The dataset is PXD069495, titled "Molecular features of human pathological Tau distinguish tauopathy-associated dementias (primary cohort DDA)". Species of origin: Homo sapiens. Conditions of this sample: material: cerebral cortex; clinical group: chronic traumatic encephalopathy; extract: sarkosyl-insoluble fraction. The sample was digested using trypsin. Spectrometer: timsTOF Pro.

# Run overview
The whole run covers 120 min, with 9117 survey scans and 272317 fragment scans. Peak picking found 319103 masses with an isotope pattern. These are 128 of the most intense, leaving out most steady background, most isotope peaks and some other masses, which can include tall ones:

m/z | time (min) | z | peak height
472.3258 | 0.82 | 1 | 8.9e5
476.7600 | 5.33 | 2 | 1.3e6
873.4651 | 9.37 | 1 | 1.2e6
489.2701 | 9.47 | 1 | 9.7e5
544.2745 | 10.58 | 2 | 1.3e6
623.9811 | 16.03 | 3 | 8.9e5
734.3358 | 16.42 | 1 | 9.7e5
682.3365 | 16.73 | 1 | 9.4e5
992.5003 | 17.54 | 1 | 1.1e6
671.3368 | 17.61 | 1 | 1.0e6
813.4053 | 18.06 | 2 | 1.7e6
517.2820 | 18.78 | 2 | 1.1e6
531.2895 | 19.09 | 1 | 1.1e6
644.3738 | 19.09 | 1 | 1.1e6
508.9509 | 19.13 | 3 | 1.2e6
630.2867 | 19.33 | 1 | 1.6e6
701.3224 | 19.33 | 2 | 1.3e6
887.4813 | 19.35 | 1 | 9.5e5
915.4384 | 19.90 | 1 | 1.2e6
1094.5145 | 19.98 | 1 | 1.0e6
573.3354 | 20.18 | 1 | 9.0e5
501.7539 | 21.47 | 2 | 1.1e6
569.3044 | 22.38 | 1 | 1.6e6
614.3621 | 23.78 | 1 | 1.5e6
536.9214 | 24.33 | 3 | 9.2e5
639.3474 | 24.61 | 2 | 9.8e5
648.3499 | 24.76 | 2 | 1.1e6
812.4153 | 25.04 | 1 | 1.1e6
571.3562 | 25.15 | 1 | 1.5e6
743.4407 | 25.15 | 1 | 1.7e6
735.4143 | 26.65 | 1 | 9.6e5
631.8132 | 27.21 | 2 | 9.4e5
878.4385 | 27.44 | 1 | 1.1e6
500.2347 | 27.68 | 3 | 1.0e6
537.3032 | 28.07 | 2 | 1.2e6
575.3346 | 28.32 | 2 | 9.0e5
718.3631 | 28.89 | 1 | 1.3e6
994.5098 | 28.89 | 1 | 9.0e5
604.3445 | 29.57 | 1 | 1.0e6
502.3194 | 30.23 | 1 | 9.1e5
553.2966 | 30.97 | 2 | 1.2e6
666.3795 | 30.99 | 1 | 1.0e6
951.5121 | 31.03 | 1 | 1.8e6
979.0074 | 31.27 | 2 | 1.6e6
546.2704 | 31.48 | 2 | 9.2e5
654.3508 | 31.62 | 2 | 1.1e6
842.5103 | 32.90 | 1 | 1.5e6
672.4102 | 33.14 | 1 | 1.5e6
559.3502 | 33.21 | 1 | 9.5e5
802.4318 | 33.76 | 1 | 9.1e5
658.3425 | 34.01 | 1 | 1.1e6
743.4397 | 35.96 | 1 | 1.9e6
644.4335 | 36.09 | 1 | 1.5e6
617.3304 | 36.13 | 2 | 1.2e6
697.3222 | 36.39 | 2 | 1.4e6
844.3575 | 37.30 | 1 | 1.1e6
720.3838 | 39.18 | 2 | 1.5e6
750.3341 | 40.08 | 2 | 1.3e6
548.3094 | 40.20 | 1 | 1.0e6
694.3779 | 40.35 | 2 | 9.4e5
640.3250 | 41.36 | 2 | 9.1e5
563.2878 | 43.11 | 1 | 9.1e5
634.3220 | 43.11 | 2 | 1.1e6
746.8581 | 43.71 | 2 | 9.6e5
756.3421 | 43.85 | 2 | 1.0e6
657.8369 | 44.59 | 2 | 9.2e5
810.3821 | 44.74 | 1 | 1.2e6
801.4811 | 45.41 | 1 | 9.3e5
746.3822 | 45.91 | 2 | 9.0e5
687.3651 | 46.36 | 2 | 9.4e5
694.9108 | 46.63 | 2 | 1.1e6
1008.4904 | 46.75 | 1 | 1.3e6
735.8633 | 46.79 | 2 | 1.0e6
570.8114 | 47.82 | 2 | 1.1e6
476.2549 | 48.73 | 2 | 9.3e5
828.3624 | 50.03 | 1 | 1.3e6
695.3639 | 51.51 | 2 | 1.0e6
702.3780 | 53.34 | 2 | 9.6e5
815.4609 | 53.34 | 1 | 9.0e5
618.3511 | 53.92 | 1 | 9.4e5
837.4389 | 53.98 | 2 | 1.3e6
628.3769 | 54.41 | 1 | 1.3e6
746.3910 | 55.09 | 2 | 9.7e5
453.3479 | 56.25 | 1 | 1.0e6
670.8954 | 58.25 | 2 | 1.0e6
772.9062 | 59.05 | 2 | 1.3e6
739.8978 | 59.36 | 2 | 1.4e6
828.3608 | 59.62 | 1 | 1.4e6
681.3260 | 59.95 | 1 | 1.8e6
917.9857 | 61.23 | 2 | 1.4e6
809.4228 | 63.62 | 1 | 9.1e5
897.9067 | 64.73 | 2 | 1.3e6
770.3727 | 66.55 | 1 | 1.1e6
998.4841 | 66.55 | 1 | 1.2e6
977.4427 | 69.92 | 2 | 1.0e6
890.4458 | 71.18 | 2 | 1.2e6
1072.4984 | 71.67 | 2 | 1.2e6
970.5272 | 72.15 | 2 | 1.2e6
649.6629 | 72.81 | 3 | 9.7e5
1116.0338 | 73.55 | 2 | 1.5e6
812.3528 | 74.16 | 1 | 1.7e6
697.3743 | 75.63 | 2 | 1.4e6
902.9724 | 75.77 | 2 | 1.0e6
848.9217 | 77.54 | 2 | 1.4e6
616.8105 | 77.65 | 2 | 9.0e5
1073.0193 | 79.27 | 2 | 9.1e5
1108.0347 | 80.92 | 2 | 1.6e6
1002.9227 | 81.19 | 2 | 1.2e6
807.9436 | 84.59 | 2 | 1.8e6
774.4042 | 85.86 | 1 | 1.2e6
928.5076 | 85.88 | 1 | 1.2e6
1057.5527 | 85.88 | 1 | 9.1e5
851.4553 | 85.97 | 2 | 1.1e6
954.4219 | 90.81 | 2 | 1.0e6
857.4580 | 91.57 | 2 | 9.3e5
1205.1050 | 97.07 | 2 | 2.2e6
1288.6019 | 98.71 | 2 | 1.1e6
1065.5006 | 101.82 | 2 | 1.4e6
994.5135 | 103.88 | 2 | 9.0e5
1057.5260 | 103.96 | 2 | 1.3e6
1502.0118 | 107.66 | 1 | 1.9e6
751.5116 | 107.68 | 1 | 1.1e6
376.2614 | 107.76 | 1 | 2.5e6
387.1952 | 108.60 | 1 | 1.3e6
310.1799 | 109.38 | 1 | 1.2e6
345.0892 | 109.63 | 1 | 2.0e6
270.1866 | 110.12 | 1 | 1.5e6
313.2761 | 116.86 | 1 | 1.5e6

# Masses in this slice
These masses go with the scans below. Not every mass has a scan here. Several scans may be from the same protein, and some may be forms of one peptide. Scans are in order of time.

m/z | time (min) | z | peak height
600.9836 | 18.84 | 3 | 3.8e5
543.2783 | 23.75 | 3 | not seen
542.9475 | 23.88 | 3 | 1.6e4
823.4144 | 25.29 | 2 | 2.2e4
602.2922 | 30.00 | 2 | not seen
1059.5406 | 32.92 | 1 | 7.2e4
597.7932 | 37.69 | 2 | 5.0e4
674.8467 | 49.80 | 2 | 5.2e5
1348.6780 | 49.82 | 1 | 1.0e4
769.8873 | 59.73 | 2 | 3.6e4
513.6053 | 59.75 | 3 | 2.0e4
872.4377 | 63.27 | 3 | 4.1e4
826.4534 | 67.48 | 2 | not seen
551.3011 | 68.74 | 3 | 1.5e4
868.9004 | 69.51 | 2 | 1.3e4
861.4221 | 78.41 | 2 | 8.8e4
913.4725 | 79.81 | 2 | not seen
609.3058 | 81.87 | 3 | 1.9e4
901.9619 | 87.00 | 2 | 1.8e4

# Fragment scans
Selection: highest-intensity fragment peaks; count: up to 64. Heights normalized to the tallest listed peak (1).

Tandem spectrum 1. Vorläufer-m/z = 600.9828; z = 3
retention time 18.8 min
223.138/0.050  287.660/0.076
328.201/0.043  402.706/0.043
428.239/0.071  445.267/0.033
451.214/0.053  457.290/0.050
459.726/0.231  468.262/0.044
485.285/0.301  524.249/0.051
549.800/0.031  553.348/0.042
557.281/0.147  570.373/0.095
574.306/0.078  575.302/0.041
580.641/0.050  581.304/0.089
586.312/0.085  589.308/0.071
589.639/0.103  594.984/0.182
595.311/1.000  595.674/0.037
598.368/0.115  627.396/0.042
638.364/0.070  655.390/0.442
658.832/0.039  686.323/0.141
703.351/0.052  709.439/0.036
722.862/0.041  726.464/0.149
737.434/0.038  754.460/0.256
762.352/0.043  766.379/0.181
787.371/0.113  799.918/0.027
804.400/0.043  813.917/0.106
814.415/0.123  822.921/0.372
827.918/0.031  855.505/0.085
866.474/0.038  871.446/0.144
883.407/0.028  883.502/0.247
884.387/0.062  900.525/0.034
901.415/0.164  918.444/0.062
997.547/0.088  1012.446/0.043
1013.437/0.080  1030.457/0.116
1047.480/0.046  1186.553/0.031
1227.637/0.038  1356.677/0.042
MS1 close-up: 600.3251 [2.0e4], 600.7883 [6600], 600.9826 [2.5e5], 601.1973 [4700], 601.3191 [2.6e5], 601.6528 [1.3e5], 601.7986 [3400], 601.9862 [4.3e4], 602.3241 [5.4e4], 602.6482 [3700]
Annotated peaks:
| m/z | ion |
|---|---|
| 223.138 | y3^2 |
| 287.660 | y4^2 |
| 328.201 | b6^2 |
| 402.706 | y6^2 |
| 428.239 | y3-NH3 |
| 445.267 | y3 |
| 451.214 | y7-NH3^2 |
| 457.290 | a4 |
| 459.726 | y7^2 |
| 468.262 | b4-NH3 |
| 485.285 | b4 |
| 524.249 | y8^2 |
| 549.800 | b10^2 |
| 557.281 | y4-NH3 |
| 570.373 | a5 |
| 574.306 | y4 |
| 594.984 | prec-H2O^3 |
| 595.311 | prec-NH3^3 |
| 598.368 | b5 |
| 627.396 | a6 |
| 638.364 | b6-NH3 |
| 655.390 | b6 |
| 658.832 | y11^2 |
| 686.323 | y5-NH3 |
| 703.351 | y5 |
| 722.862 | y12^2 |
| 726.464 | a7 |
| 737.434 | b7-NH3 |
| 754.460 | b7 |
| 766.379 | y13^2 |
| 787.371 | y6-NH3 |
| 804.400 | y6 |
| 813.917 | b14^2 |
| 814.415 | y14-NH3^2 |
| 822.921 | y14^2 |
| 855.505 | a8 |
| 866.474 | b8-NH3 |
| 883.502 | b8 |
| 901.415 | y7-NH3 |
| 918.444 | y7 |
| 997.547 | b9 |
| 1030.457 | y8-NH3 |
| 1047.480 | y8 |
| 1186.553 | y10-NH3 |
| 1227.637 | b11 |
| 1356.677 | b12 |
Possible peptides:
- RLSQIGVENTEENRR (99%)
Source protein: Fructose-bisphosphate aldolase C (ALDOC, P09972)

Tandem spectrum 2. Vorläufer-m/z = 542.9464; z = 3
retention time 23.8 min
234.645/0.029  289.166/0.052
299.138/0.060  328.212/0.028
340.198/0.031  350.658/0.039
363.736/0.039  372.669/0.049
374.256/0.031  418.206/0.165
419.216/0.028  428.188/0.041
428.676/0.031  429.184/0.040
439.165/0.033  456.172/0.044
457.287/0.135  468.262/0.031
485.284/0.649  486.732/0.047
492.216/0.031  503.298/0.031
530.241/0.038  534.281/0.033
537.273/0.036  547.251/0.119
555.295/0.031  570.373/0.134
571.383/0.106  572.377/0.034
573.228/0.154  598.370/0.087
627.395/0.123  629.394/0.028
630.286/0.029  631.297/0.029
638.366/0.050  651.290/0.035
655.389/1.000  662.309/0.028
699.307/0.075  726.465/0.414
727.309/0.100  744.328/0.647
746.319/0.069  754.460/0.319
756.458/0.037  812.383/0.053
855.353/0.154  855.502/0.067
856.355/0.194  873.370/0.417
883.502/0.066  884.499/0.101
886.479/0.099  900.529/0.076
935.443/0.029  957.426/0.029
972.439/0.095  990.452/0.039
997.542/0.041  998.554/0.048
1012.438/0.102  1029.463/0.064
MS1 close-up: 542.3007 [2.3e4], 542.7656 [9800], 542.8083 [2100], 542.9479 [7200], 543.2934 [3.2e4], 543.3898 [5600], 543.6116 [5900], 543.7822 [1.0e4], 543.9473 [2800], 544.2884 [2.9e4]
Relative to scan 1, this peptide measures about 174.11 Da lighter. Recurring here: scan 1's b4, b5, b6, b7, b8 and b9. Shifted by that mass, divided by the ion's charge: scan 1's y6 to 630.286 (y5 here), y7 to 744.328 (y6 here), y7^2 to 372.669 (y6^2 here), y8 to 873.370 (y7 here).
Annotated peaks:
| m/z | ion |
|---|---|
| 289.166 | y2 |
| 340.198 | b3-NH3 |
| 372.669 | y6^2 |
| 418.206 | y3 |
| 428.188 | y7-H2O^2 |
| 428.676 | y7-NH3^2 |
| 456.172 | int(ENT[-18.0106]E) |
| 457.287 | a4 |
| 468.262 | b4-NH3 |
| 485.284 | b4 |
| 537.273 | prec-NH3^3 |
| 547.251 | y4 |
| 570.373 | a5 |
| 598.370 | b5 |
| 627.395 | a6 |
| 630.286 | y5 |
| 638.366 | b6-NH3 |
| 655.389 | b6 |
| 726.465 | a7 |
| 727.309 | y6-NH3 |
| 744.328 | y6 |
| 754.460 | b7 |
| 855.353 | y7-H2O |
| 855.502 | a8 |
| 856.355 | y7-NH3 |
| 873.370 | y7 |
| 883.502 | b8 |
| 972.439 | y8 |
| 997.542 | b9 |
| 998.554 | b9 13C |
| 1012.438 | y9-NH3 |
| 1029.463 | y9 |
Possible peptides:
- RLSQIGVENT[-18.0106]EENR (85%)
Source protein: Fructose-bisphosphate aldolase C (ALDOC, P09972)

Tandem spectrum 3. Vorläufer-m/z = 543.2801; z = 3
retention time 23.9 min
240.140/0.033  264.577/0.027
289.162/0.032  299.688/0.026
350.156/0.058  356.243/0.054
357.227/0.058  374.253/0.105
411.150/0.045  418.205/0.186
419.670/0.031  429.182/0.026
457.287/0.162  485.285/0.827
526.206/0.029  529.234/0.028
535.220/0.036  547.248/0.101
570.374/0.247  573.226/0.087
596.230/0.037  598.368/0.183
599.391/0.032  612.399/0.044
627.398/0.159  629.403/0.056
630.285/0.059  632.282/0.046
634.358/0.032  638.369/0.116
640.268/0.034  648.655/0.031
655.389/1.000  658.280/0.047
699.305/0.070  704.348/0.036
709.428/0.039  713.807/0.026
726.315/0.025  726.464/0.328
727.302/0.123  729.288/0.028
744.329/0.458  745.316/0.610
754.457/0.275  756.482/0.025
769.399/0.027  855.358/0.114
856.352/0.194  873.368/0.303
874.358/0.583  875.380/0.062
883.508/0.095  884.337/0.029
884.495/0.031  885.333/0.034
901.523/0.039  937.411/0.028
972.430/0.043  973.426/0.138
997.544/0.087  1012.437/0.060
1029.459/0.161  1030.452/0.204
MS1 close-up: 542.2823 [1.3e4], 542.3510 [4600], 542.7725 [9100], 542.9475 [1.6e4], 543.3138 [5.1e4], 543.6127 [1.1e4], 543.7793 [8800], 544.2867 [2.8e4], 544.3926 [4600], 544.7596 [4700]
Annotated peaks:
| m/z | ion |
|---|---|
| 289.162 | y2 |
| 299.688 | b5^2 |
| 357.227 | b3 |
| 418.205 | y3 |
| 457.287 | a4 |
| 485.285 | b4 |
| 529.234 | y4-H2O |
| 547.248 | y4 |
| 570.374 | a5 |
| 598.368 | b5 |
| 627.398 | a6 |
| 630.285 | y5-H2O |
| 638.369 | b6-NH3 |
| 655.389 | b6 |
| 726.464 | a7 |
| 727.302 | y6-H2O |
| 745.316 | y6 |
| 754.457 | b7 |
| 856.352 | y7-H2O |
| 874.358 | y7 |
| 883.508 | b8 |
| 973.426 | y8 |
| 1012.437 | y9-H2O |
| 1030.452 | y9 |
Possible peptides:
- RLSQIGVEN[-17.0265]TEENR (40%)
Source protein: Fructose-bisphosphate aldolase C (ALDOC, P09972), if the peptide is right

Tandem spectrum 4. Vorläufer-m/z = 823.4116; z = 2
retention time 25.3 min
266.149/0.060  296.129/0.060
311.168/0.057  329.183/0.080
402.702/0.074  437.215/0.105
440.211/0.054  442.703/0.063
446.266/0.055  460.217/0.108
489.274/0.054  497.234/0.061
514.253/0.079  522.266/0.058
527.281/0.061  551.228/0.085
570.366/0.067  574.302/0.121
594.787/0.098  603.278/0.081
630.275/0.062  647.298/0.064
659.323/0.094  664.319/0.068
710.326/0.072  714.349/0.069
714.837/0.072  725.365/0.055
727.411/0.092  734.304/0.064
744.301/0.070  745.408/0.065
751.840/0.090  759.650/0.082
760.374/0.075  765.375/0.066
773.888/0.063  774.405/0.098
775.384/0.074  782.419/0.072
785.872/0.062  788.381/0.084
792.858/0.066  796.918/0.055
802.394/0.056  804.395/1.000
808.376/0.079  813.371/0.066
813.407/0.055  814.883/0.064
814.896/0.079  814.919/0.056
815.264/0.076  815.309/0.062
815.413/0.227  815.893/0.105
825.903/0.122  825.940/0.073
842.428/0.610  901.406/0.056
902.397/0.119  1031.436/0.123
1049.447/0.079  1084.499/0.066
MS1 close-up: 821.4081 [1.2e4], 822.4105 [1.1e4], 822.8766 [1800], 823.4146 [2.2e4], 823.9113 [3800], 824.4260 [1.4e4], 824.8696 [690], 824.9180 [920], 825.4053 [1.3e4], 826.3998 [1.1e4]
Annotated peaks:
| m/z | ion |
|---|---|
| 311.168 | b3-H2O |
| 329.183 | b3 |
| 460.217 | y7^2 |
| 574.302 | y4 |
| 659.323 | y11^2 |
| 714.349 | y12-H2O^2 |
| 714.837 | y12-NH3^2 |
| 727.411 | b7 |
| 804.395 | y6 |
| 814.896 | prec-NH3^2 |
| 842.428 | b8 |
| 901.406 | y7-H2O |
| 902.397 | y7-NH3 |
| 1031.436 | y8-NH3 |
Possible peptides:
- LSQIGVEN[+0.9840]TEENRR (50%)
Source protein: Fructose-bisphosphate aldolase C (ALDOC, P09972), if the peptide is right

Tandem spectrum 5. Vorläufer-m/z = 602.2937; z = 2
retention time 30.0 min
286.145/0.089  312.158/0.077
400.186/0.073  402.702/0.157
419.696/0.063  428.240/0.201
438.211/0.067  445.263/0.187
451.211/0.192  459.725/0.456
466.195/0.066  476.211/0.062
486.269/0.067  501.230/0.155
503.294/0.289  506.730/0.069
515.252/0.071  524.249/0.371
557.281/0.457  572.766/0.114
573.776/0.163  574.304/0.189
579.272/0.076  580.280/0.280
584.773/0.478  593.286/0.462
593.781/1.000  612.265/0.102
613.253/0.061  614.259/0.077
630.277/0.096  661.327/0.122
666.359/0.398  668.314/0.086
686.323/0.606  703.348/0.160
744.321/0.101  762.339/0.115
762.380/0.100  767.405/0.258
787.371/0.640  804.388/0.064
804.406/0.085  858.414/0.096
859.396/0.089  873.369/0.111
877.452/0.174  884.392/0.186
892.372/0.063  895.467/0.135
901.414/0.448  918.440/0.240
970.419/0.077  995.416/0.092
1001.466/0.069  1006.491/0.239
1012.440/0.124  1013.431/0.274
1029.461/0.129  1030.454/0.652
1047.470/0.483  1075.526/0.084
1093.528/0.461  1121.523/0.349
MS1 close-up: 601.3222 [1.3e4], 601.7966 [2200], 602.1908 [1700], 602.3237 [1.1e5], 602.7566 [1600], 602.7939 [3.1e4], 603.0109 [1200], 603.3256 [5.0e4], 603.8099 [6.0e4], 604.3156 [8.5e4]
Against scan 1, the neutral mass is about 597.35 Da lighter. Recurring here: scan 1's y4, y5, y6, y6^2, y7, y7^2, y8 and y8^2. Moved by the same mass: scan 1's b8 to 286.145 (b3 here), b9 to 400.186 (b4 here), b11 to 630.277 (b6 here).
Annotated peaks:
| m/z | ion |
|---|---|
| 286.145 | b3 |
| 400.186 | b4 |
| 402.702 | y6^2 |
| 428.240 | y3-NH3 |
| 445.263 | y3 |
| 451.211 | y7-NH3^2 |
| 459.725 | y7^2 |
| 501.230 | b5 |
| 506.730 | b9-NH3^2 |
| 524.249 | y8^2 |
| 557.281 | y4-NH3 |
| 573.776 | y9^2 |
| 574.304 | y4 |
| 593.286 | prec-H2O^2 |
| 593.781 | prec-NH3^2 |
| 612.265 | b6-H2O |
| 613.253 | b6-NH3 |
| 630.277 | b6 |
| 686.323 | y5-NH3 |
| 703.348 | y5 |
| 787.371 | y6-NH3 |
| 804.388 | y6 |
| 873.369 | b8 |
| 901.414 | y7-NH3 |
| 918.440 | y7 |
| 1001.466 | a9 |
| 1012.440 | b9-NH3 |
| 1029.461 | b9 |
| 1030.454 | y8-NH3 |
| 1047.470 | y8 |
Possible peptides:
- GVENTEENRR (99%)
Source protein: Fructose-bisphosphate aldolase C (ALDOC, P09972)

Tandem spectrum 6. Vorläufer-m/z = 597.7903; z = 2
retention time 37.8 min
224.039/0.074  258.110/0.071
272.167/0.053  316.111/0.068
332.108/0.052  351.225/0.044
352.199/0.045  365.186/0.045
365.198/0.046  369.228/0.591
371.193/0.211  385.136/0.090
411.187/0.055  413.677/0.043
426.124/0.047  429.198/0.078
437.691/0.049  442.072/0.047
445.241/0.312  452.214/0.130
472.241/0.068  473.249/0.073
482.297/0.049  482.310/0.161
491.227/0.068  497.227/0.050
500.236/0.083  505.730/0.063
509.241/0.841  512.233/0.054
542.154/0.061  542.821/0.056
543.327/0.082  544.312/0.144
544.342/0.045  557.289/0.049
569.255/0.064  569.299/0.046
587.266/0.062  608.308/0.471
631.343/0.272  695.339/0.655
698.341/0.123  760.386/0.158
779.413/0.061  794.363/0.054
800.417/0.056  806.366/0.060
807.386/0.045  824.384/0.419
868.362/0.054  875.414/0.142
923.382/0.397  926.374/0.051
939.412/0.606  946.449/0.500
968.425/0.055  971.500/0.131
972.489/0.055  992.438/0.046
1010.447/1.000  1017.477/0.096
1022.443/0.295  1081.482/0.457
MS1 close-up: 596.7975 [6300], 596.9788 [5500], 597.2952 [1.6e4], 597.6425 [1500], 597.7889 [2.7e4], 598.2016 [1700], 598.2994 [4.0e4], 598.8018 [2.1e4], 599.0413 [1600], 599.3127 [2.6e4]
Annotated peaks:
| m/z | ion |
|---|---|
| 258.110 | int(AAD) |
| 332.108 | int(DES) |
| 365.186 | y3 |
| 371.193 | b4 |
| 445.241 | y5-CH4SO |
| 452.214 | y4 |
| 472.241 | a5 |
| 491.227 | y5-H2O |
| 500.236 | b5 |
| 505.730 | y10^2 |
| 509.241 | y5 |
| 544.312 | y6-CH4SO |
| 569.255 | b6-H2O |
| 587.266 | b6 |
| 608.308 | y6 |
| 631.343 | y7-CH4SO |
| 695.339 | y7 |
| 760.386 | y8-CH4SO |
| 806.366 | y8-H2O |
| 824.384 | y8 |
| 875.414 | y9-CH4SO |
| 939.412 | y9 |
| 946.449 | y10-CH4SO |
| 992.438 | y10-H2O |
| 1010.447 | y10 |
| 1081.482 | y11 |
Possible peptides:
- LAADESVGSM[+15.9949]AK (99%)
Source protein: Fructose-bisphosphate aldolase C (ALDOC, P09972)

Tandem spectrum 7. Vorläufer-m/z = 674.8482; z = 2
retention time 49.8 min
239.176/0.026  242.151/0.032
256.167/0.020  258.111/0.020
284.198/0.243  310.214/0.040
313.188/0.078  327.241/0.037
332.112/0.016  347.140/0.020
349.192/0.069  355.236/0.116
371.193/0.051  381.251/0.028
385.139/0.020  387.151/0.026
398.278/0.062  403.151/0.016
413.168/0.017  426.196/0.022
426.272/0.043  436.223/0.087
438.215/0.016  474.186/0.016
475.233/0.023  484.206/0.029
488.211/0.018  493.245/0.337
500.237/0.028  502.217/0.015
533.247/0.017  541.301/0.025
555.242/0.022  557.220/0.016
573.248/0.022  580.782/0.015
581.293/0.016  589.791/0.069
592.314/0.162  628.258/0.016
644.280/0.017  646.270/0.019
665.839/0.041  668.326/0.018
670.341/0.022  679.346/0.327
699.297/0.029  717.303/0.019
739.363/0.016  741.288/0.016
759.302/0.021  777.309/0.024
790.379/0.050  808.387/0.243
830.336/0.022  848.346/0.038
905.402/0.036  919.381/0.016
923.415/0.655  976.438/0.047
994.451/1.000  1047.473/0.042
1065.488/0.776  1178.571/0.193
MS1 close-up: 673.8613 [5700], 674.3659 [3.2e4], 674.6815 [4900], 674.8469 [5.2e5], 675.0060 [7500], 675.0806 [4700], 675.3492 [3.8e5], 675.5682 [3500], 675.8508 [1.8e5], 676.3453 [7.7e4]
Annotated peaks:
| m/z | ion |
|---|---|
| 256.167 | int(LAA) |
| 258.111 | int(AAD) |
| 284.198 | b3 |
| 327.241 | a4 |
| 332.112 | int(DES) |
| 347.140 | int(GSMA) |
| 349.192 | y3 |
| 355.236 | b4 |
| 371.193 | int(LAAD) |
| 387.151 | int(AADE) |
| 398.278 | a5 |
| 426.272 | b5 |
| 436.223 | y4 |
| 475.233 | y5-H2O |
| 493.245 | y5 |
| 533.247 | y11^2 |
| 541.301 | b6 |
| 580.782 | y12-H2O^2 |
| 589.791 | y12^2 |
| 592.314 | y6 |
| 665.839 | prec-H2O^2 |
| 670.341 | b7 |
| 679.346 | y7 |
| 739.363 | b8-H2O |
| 790.379 | y8-H2O |
| 808.387 | y8 |
| 905.402 | y9-H2O |
| 923.415 | y9 |
| 976.438 | y10-H2O |
| 994.451 | y10 |
| 1047.473 | y11-H2O |
| 1065.488 | y11 |
| 1178.571 | y12 |
Possible peptides:
- GILAADESVGSMAK (99%)
Source protein: Fructose-bisphosphate aldolase C (ALDOC, P09972)

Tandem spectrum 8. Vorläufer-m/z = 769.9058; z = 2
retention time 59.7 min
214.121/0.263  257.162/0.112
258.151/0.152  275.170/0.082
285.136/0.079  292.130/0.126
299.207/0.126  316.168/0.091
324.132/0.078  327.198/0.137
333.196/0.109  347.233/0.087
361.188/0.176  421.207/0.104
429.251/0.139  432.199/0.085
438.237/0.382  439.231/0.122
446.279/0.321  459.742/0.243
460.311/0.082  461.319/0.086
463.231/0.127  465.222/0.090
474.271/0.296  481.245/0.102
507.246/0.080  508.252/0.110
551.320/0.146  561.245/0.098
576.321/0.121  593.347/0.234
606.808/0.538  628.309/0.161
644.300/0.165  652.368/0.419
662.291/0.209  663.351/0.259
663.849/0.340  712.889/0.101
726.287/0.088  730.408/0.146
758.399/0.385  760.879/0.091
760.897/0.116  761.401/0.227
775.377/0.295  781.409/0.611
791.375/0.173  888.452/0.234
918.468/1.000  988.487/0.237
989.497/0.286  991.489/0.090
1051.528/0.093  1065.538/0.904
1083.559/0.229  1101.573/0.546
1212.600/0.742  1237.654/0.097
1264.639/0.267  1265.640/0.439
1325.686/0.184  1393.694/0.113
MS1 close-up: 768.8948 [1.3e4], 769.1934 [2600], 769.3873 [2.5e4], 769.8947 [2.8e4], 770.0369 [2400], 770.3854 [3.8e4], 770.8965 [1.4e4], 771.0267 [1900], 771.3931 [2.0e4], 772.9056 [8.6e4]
Annotated peaks:
| m/z | ion |
|---|---|
| 214.121 | b3 |
| 257.162 | y2-H2O |
| 275.170 | y2 |
| 285.136 | int(FH) |
| 292.130 | int(YQ) |
| 299.207 | a4 |
| 327.198 | b4 |
| 421.207 | y3-NH3 |
| 438.237 | y3 |
| 446.279 | a5 |
| 459.742 | y7^2 |
| 474.271 | b5 |
| 507.246 | int(ETLY) |
| 551.320 | y4 |
| 561.245 | int(FFHE) |
| 606.808 | y9^2 |
| 652.368 | y5 |
| 663.351 | y10^2 |
| 663.849 | y10^2 13C |
| 712.889 | y11^2 |
| 730.408 | a7 |
| 758.399 | b7 |
| 760.897 | prec-H2O^2 |
| 761.401 | prec-NH3^2 |
| 781.409 | y6 |
| 918.468 | y7 |
| 988.487 | b9 |
| 989.497 | b9 13C |
| 1065.538 | y8 |
| 1083.559 | b10-H2O |
| 1101.573 | b10 |
| 1212.600 | y9 |
| 1264.639 | b11 |
| 1325.686 | y10 |
Possible peptides:
- GGVIFFHETLYQK (99%)
Source protein: Fructose-bisphosphate aldolase C (ALDOC, P09972)

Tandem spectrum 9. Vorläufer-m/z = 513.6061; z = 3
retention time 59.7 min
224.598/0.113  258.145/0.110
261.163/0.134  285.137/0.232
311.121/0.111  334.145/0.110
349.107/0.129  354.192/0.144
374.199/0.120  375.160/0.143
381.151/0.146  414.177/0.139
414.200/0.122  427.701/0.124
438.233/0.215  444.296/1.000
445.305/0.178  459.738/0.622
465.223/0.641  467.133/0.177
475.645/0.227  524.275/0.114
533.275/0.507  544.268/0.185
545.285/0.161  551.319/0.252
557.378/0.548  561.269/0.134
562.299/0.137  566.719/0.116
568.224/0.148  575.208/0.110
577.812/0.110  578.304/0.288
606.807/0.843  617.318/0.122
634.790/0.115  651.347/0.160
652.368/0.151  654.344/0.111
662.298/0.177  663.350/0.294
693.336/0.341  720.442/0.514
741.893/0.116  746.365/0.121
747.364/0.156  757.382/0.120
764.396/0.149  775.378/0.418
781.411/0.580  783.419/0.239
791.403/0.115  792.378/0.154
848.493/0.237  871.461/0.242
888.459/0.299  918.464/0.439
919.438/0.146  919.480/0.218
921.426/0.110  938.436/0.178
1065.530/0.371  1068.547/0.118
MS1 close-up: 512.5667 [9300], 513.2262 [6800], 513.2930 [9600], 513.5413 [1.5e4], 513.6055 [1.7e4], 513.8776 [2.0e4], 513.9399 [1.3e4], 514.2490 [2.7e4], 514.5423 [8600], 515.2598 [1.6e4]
The same neutral mass as scan 8, at another charge and at about the same time. Shared peaks include that scan's y4, y5, y6, y7, y7^2, y8, y9^2 and y10^2.
Annotated peaks:
| m/z | ion |
|---|---|
| 258.145 | y2-NH3 |
| 414.177 | int(FHE) |
| 438.233 | y3 |
| 459.738 | y7^2 |
| 533.275 | y8^2 |
| 545.285 | int(IFFH) |
| 551.319 | y4 |
| 606.807 | y9^2 |
| 652.368 | y5 |
| 654.344 | y10-H2O^2 |
| 663.350 | y10^2 |
| 781.411 | y6 |
| 918.464 | y7 |
| 1065.530 | y8 |
Possible peptides:
- GGVIFFHETLYQK (99%)
Source protein: Fructose-bisphosphate aldolase C (ALDOC, P09972)

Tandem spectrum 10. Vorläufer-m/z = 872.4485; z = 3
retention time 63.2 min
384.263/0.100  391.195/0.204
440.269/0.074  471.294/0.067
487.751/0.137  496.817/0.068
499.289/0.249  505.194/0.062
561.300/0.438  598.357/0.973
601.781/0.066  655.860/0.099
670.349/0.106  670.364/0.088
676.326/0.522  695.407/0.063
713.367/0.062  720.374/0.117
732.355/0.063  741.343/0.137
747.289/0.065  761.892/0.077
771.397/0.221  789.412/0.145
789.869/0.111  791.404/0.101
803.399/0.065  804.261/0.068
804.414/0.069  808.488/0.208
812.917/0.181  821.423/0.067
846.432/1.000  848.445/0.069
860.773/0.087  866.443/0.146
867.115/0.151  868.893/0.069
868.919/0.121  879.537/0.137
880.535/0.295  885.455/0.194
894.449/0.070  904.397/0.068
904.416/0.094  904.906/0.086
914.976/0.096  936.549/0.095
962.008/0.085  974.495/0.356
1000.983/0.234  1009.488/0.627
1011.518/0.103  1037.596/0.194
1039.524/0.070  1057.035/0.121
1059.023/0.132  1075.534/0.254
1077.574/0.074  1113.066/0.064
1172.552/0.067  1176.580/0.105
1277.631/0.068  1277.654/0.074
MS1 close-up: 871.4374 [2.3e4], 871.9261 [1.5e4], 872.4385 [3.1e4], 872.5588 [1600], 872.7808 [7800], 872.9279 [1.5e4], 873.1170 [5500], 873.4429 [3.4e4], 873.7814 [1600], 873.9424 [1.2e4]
Annotated peaks:
| m/z | ion |
|---|---|
| 384.263 | int(KGVV) |
| 391.195 | y3 |
| 440.269 | b9^2 |
| 471.294 | a5 |
| 487.751 | y9^2 |
| 499.289 | b5 |
| 561.300 | y5 |
| 598.357 | b6 |
| 676.326 | y6 |
| 695.407 | b7 |
| 720.374 | b15^2 |
| 732.355 | y14^2 |
| 761.892 | b16-H2O^2 |
| 771.397 | y7-H2O |
| 789.412 | y7 |
| 789.869 | y15^2 |
| 808.488 | b8 |
| 812.917 | b17-NH3^2 |
| 821.423 | b17^2 |
| 846.432 | y8 |
| 866.443 | prec-H2O^3 |
| 868.893 | y17^2 |
| 879.537 | b9 |
| 885.455 | b18^2 |
| 904.416 | y18^2 |
| 936.549 | b10 |
| 962.008 | b20-NH3^2 |
| 974.495 | y9 |
| 1000.983 | y20-NH3^2 |
| 1009.488 | y20^2 |
| 1037.596 | b11 |
| 1059.023 | y21^2 |
| 1075.534 | y10 |
| 1113.066 | b23^2 |
| 1176.580 | y11 |
| 1277.631 | y12 |
Possible peptides:
- VDKGVVPLAGTDGETTTQGLDGLSER (99%)
Source protein: Fructose-bisphosphate aldolase C (ALDOC, P09972)

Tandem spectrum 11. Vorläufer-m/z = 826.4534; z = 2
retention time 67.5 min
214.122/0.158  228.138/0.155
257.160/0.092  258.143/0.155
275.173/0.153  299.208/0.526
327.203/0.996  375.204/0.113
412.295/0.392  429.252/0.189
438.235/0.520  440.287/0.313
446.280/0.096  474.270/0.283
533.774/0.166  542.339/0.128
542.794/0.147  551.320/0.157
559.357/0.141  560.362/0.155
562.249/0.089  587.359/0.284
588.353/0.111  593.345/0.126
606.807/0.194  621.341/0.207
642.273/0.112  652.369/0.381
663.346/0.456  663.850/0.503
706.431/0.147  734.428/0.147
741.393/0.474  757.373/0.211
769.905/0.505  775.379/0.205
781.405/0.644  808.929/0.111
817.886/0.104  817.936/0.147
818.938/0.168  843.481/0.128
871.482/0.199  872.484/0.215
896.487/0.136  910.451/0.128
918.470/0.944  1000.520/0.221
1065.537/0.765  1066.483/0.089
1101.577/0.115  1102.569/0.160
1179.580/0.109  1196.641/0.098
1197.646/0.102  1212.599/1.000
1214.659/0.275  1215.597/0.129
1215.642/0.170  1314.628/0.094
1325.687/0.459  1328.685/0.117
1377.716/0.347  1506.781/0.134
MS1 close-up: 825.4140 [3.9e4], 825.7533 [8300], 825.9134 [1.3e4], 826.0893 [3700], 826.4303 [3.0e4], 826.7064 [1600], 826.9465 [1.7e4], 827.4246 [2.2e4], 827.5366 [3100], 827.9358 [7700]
Relative to scan 8, this peptide measures about 113.10 Da heavier. The peaks in common include scan 8's y5, y6, y7, y8, y9, y9^2, y10 and y10^2. Shifted by that mass: that scan's b4 to 440.287 (b5 here), b5 to 587.359 (b6 here), b7 to 871.482 (b8 here), b9 to 1101.577 (b10 here), b10 to 1214.659 (b11 here).
Annotated peaks:
| m/z | ion |
|---|---|
| 228.138 | b3 |
| 257.160 | y2-H2O |
| 258.143 | y2-NH3 |
| 275.173 | y2 |
| 299.208 | a4 |
| 327.203 | b4 |
| 412.295 | a5 |
| 438.235 | y3 |
| 440.287 | b5 |
| 551.320 | y4 |
| 559.357 | a6 |
| 587.359 | b6 |
| 606.807 | y9^2 |
| 652.369 | y5 |
| 663.346 | y10^2 |
| 663.850 | y10^2 13C |
| 706.431 | a7 |
| 734.428 | b7 |
| 741.393 | y12^2 |
| 769.905 | y13^2 |
| 781.405 | y6 |
| 817.936 | prec-NH3^2 |
| 871.482 | b8 |
| 872.484 | b8 13C |
| 918.470 | y7 |
| 1000.520 | b9 |
| 1065.537 | y8 |
| 1101.577 | b10 |
| 1196.641 | b11-H2O |
| 1197.646 | b11-H2O 13C |
| 1212.599 | y9 |
| 1214.659 | b11 |
| 1325.687 | y10 |
| 1377.716 | b12 |
Possible peptides:
- IGGVIFFHETLYQK (99%)
Source protein: Fructose-bisphosphate aldolase C (ALDOC, P09972)

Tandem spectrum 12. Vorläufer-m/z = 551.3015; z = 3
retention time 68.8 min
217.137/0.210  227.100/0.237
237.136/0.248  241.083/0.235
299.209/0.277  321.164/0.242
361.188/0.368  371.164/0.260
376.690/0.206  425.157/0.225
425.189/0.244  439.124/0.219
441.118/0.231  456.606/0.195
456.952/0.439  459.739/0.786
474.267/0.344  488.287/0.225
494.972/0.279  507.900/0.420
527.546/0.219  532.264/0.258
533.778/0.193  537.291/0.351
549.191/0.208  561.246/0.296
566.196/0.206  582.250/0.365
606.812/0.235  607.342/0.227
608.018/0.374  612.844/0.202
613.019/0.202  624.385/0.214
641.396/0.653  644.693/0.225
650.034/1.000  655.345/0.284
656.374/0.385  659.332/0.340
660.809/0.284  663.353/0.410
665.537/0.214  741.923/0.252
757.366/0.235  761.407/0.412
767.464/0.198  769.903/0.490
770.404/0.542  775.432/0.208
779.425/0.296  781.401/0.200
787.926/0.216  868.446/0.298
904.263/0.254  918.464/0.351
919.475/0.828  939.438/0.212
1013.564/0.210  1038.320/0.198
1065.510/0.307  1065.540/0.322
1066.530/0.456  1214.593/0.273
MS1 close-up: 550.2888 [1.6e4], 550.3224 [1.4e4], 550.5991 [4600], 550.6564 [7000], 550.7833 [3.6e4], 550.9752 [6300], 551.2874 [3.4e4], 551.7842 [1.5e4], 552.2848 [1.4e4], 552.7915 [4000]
Same neutral mass as scan 11, at another charge. Shared peaks include that scan's y6, y7, y8, y9^2, y10^2 and y13^2.
Annotated peaks:
| m/z | ion |
|---|---|
| 459.739 | y7^2 |
| 606.812 | y9^2 |
| 663.353 | y10^2 |
| 769.903 | y13^2 |
| 770.404 | y13^2 13C |
| 781.401 | y6 |
| 918.464 | y7 |
| 1065.540 | y8 |
Possible peptides:
- IGGVIFFHETLYQK (90%)
Source protein: Fructose-bisphosphate aldolase C (ALDOC, P09972)

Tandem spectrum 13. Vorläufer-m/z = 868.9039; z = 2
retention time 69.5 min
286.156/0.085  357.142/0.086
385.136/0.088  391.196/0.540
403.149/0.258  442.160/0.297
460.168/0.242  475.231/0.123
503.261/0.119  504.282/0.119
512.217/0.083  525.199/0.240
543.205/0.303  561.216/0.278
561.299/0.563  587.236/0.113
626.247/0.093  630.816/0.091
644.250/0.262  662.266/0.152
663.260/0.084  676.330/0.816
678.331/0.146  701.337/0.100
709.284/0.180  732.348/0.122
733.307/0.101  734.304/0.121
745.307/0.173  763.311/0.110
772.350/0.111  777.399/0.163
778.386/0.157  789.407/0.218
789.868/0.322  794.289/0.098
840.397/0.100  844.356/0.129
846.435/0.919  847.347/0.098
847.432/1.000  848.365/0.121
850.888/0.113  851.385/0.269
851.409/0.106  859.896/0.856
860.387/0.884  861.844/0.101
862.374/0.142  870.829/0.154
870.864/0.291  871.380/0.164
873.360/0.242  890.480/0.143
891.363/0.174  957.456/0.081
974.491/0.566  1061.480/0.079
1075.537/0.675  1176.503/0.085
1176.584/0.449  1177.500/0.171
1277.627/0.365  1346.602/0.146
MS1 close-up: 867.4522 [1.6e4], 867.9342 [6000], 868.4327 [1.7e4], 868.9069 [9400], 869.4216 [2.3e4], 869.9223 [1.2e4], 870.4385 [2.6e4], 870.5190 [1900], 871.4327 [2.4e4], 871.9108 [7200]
Against scan 10, this peptide measures about 878.53 Da lighter. Shared peaks include scan 10's y7, y8, y9, y10, y11, y12, y14^2 and y15^2.
Annotated peaks:
| m/z | ion |
|---|---|
| 286.156 | y2-H2O |
| 391.196 | y3 |
| 403.149 | int(TDGE) |
| 442.160 | b5-H2O |
| 460.168 | b5 |
| 504.282 | y4 |
| 543.205 | b6-H2O |
| 561.216 | b6 |
| 561.299 | y5 |
| 630.816 | y12-NH3^2 |
| 644.250 | b7-H2O |
| 662.266 | b7 |
| 676.330 | y6 |
| 732.348 | y14^2 |
| 745.307 | b8-H2O |
| 763.311 | b8 |
| 789.407 | y7 |
| 789.868 | y15^2 |
| 840.397 | y16^2 |
| 846.435 | y8 |
| 847.432 | y8 13C |
| 859.896 | prec-H2O^2 |
| 860.387 | prec-NH3^2 |
| 873.360 | b9-H2O |
| 891.363 | b9 |
| 957.456 | y9-NH3 |
| 974.491 | y9 |
| 1061.480 | b11 |
| 1075.537 | y10 |
| 1176.503 | b12 |
| 1176.584 | y11 |
| 1277.627 | y12 |
| 1346.602 | b14 |
Possible peptides:
- GTDGETTTQGLDGLSER (99%)
Source protein: Fructose-bisphosphate aldolase C (ALDOC, P09972)

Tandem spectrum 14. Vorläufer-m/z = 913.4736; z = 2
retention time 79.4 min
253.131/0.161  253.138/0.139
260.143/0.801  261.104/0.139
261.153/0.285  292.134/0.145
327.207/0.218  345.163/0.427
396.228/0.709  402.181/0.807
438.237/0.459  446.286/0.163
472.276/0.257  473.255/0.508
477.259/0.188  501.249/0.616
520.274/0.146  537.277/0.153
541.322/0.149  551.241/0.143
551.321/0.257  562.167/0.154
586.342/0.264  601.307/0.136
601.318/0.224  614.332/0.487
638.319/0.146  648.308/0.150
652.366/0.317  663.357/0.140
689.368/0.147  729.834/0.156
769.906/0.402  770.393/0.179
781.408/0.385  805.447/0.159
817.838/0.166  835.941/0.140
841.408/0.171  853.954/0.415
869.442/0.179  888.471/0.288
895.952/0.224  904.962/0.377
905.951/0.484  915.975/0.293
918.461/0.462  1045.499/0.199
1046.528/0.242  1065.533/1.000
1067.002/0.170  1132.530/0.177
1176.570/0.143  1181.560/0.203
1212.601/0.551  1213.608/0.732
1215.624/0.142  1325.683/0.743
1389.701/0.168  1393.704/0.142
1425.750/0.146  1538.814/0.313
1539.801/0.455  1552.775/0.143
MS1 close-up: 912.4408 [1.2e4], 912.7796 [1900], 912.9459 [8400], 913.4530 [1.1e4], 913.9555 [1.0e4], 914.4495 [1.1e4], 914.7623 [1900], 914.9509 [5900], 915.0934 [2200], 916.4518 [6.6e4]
Relative to scan 11, this peptide measures about 174.04 Da heavier. Recurring here: scan 11's y5, y6, y7, y8, y9, y10, y10^2 and y13^2. Shifted by that mass: that scan's b3 to 402.181 (b4 here), b4 to 501.249 (b5 here), b5 to 614.332 (b6 here).
Annotated peaks:
| m/z | ion |
|---|---|
| 260.143 | a2 |
| 345.163 | b3 |
| 402.181 | b4 |
| 438.237 | y3 |
| 473.255 | a5 |
| 501.249 | b5 |
| 551.321 | y4 |
| 586.342 | a6 |
| 614.332 | b6 |
| 638.319 | b11^2 |
| 652.366 | y5 |
| 663.357 | y10^2 |
| 769.906 | y13^2 |
| 781.408 | y6 |
| 904.962 | prec-NH3^2 |
| 918.461 | y7 |
| 1065.533 | y8 |
| 1212.601 | y9 |
| 1213.608 | y9 13C |
| 1325.683 | y10 |
| 1538.814 | y13 |
Possible peptides:
- C[+71.0371]IGGVIFFHETLYQK (99%)
Source protein: Fructose-bisphosphate aldolase C (ALDOC, P09972)

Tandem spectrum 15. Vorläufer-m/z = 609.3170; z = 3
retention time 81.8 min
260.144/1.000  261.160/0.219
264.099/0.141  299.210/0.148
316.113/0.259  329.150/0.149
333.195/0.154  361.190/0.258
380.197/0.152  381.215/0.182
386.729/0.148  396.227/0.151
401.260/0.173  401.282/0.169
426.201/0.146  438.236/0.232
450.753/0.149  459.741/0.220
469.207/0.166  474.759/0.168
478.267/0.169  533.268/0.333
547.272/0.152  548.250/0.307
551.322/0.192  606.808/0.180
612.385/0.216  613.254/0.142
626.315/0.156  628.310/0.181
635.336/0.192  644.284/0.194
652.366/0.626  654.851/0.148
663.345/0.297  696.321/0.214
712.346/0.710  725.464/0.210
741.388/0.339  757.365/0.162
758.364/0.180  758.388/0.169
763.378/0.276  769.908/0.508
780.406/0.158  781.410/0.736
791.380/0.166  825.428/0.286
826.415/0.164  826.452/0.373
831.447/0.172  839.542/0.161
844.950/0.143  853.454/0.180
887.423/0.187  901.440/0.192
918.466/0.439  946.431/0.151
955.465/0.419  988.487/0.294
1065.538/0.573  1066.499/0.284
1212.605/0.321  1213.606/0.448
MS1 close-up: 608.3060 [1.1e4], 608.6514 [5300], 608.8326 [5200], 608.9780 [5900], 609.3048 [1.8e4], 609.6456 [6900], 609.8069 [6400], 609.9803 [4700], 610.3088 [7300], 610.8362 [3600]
The same neutral mass as scan 14, in a different charge state, but 2 min later. Recurring here: scan 14's y4, y5, y6, y7, y8, y9, y10^2 and y13^2.
Annotated peaks:
| m/z | ion |
|---|---|
| 260.144 | a2 |
| 261.160 | int(IF) |
| 438.236 | y3 |
| 459.741 | y7^2 |
| 533.268 | y8^2 |
| 551.322 | y4 |
| 606.808 | y9^2 |
| 635.336 | y5-NH3 |
| 652.366 | y5 |
| 663.345 | y10^2 |
| 741.388 | y12^2 |
| 769.908 | y13^2 |
| 781.410 | y6 |
| 826.452 | y14^2 |
| 901.440 | y7-NH3 |
| 918.466 | y7 |
| 1065.538 | y8 |
| 1212.605 | y9 |
| 1213.606 | y9 13C |
Possible peptides:
- C[+71.0371]IGGVIFFHETLYQK (99%)
Source protein: Fructose-bisphosphate aldolase C (ALDOC, P09972)

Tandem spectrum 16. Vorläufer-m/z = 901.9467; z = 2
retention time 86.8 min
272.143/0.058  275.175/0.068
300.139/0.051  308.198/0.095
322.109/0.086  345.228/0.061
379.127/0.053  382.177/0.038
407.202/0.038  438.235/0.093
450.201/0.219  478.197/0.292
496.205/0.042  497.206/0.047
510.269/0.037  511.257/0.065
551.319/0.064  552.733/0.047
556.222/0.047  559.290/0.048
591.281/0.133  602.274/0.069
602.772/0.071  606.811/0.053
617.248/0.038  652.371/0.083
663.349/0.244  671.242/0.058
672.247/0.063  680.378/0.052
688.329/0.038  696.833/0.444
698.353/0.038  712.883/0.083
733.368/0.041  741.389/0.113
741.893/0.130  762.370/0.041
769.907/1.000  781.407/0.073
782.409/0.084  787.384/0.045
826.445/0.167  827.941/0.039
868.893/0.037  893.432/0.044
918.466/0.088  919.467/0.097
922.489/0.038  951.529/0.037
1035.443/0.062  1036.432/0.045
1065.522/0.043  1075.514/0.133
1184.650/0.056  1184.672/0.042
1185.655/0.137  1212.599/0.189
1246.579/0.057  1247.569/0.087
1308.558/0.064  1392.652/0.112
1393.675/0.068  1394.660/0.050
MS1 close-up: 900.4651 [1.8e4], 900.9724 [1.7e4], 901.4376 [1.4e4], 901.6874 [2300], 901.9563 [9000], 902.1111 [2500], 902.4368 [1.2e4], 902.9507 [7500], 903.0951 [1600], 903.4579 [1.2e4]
Relative to scan 15, the neutral mass is about 23.05 Da lighter. The peaks in common include scan 15's y7, y8, y9, y9^2, y10^2, y12^2, y13^2 and y14^2.
Annotated peaks:
| m/z | ion |
|---|---|
| 275.175 | y2 |
| 322.109 | b3 |
| 379.127 | b4 |
| 438.235 | y3 |
| 450.201 | a5 |
| 478.197 | b5 |
| 551.319 | y4 |
| 591.281 | b6 |
| 606.811 | y9^2 |
| 652.371 | y5 |
| 663.349 | y10^2 |
| 712.883 | y11^2 |
| 741.389 | y12^2 |
| 741.893 | y12^2 13C |
| 769.907 | y13^2 |
| 781.407 | y6 |
| 826.445 | y14^2 |
| 893.432 | prec-NH3^2 |
| 918.466 | y7 |
| 919.467 | y7 13C |
| 1065.522 | y8 |
| 1212.599 | y9 |
Possible peptides:
- C[+47.9847]IGGVIFFHETLYQK (90%)
Source protein: Fructose-bisphosphate aldolase C (ALDOC, P09972)

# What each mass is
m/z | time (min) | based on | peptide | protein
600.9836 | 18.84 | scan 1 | RLSQIGVENTEENRR | ALDOC
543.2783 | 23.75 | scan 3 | RLSQIGVEN[-17.0265]TEENR (only a guess) | ALDOC, if the peptide is right
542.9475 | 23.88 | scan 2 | RLSQIGVENT[-18.0106]EENR | ALDOC
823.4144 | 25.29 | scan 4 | LSQIGVEN[+0.9840]TEENRR (only a guess) | ALDOC, if the peptide is right
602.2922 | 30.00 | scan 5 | GVENTEENRR | ALDOC
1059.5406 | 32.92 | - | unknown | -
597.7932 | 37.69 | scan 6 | LAADESVGSM[+15.9949]AK | ALDOC
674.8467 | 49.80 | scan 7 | GILAADESVGSMAK | ALDOC
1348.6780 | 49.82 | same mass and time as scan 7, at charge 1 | GILAADESVGSMAK | ALDOC
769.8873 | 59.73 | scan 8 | GGVIFFHETLYQK | ALDOC
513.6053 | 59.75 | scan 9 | GGVIFFHETLYQK | ALDOC
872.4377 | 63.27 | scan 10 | VDKGVVPLAGTDGETTTQGLDGLSER | ALDOC
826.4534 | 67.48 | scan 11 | IGGVIFFHETLYQK | ALDOC
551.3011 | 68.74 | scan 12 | IGGVIFFHETLYQK | ALDOC
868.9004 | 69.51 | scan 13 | GTDGETTTQGLDGLSER | ALDOC
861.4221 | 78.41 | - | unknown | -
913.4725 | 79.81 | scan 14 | C[+71.0371]IGGVIFFHETLYQK | ALDOC
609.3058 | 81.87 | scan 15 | C[+71.0371]IGGVIFFHETLYQK | ALDOC
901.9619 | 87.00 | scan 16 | C[+47.9847]IGGVIFFHETLYQK | ALDOC

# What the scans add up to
- Scans 1, 2, 5, 6, 7, 8, 9, 10, 11, 12, 13, 14, 15 and 16: 10 peptides of Fructose-bisphosphate aldolase C (ALDOC, P09972). These scans cover residues 29-57, 73-87 and 109-134 of its 364 residues. Scans 3 and 4 may belong here too.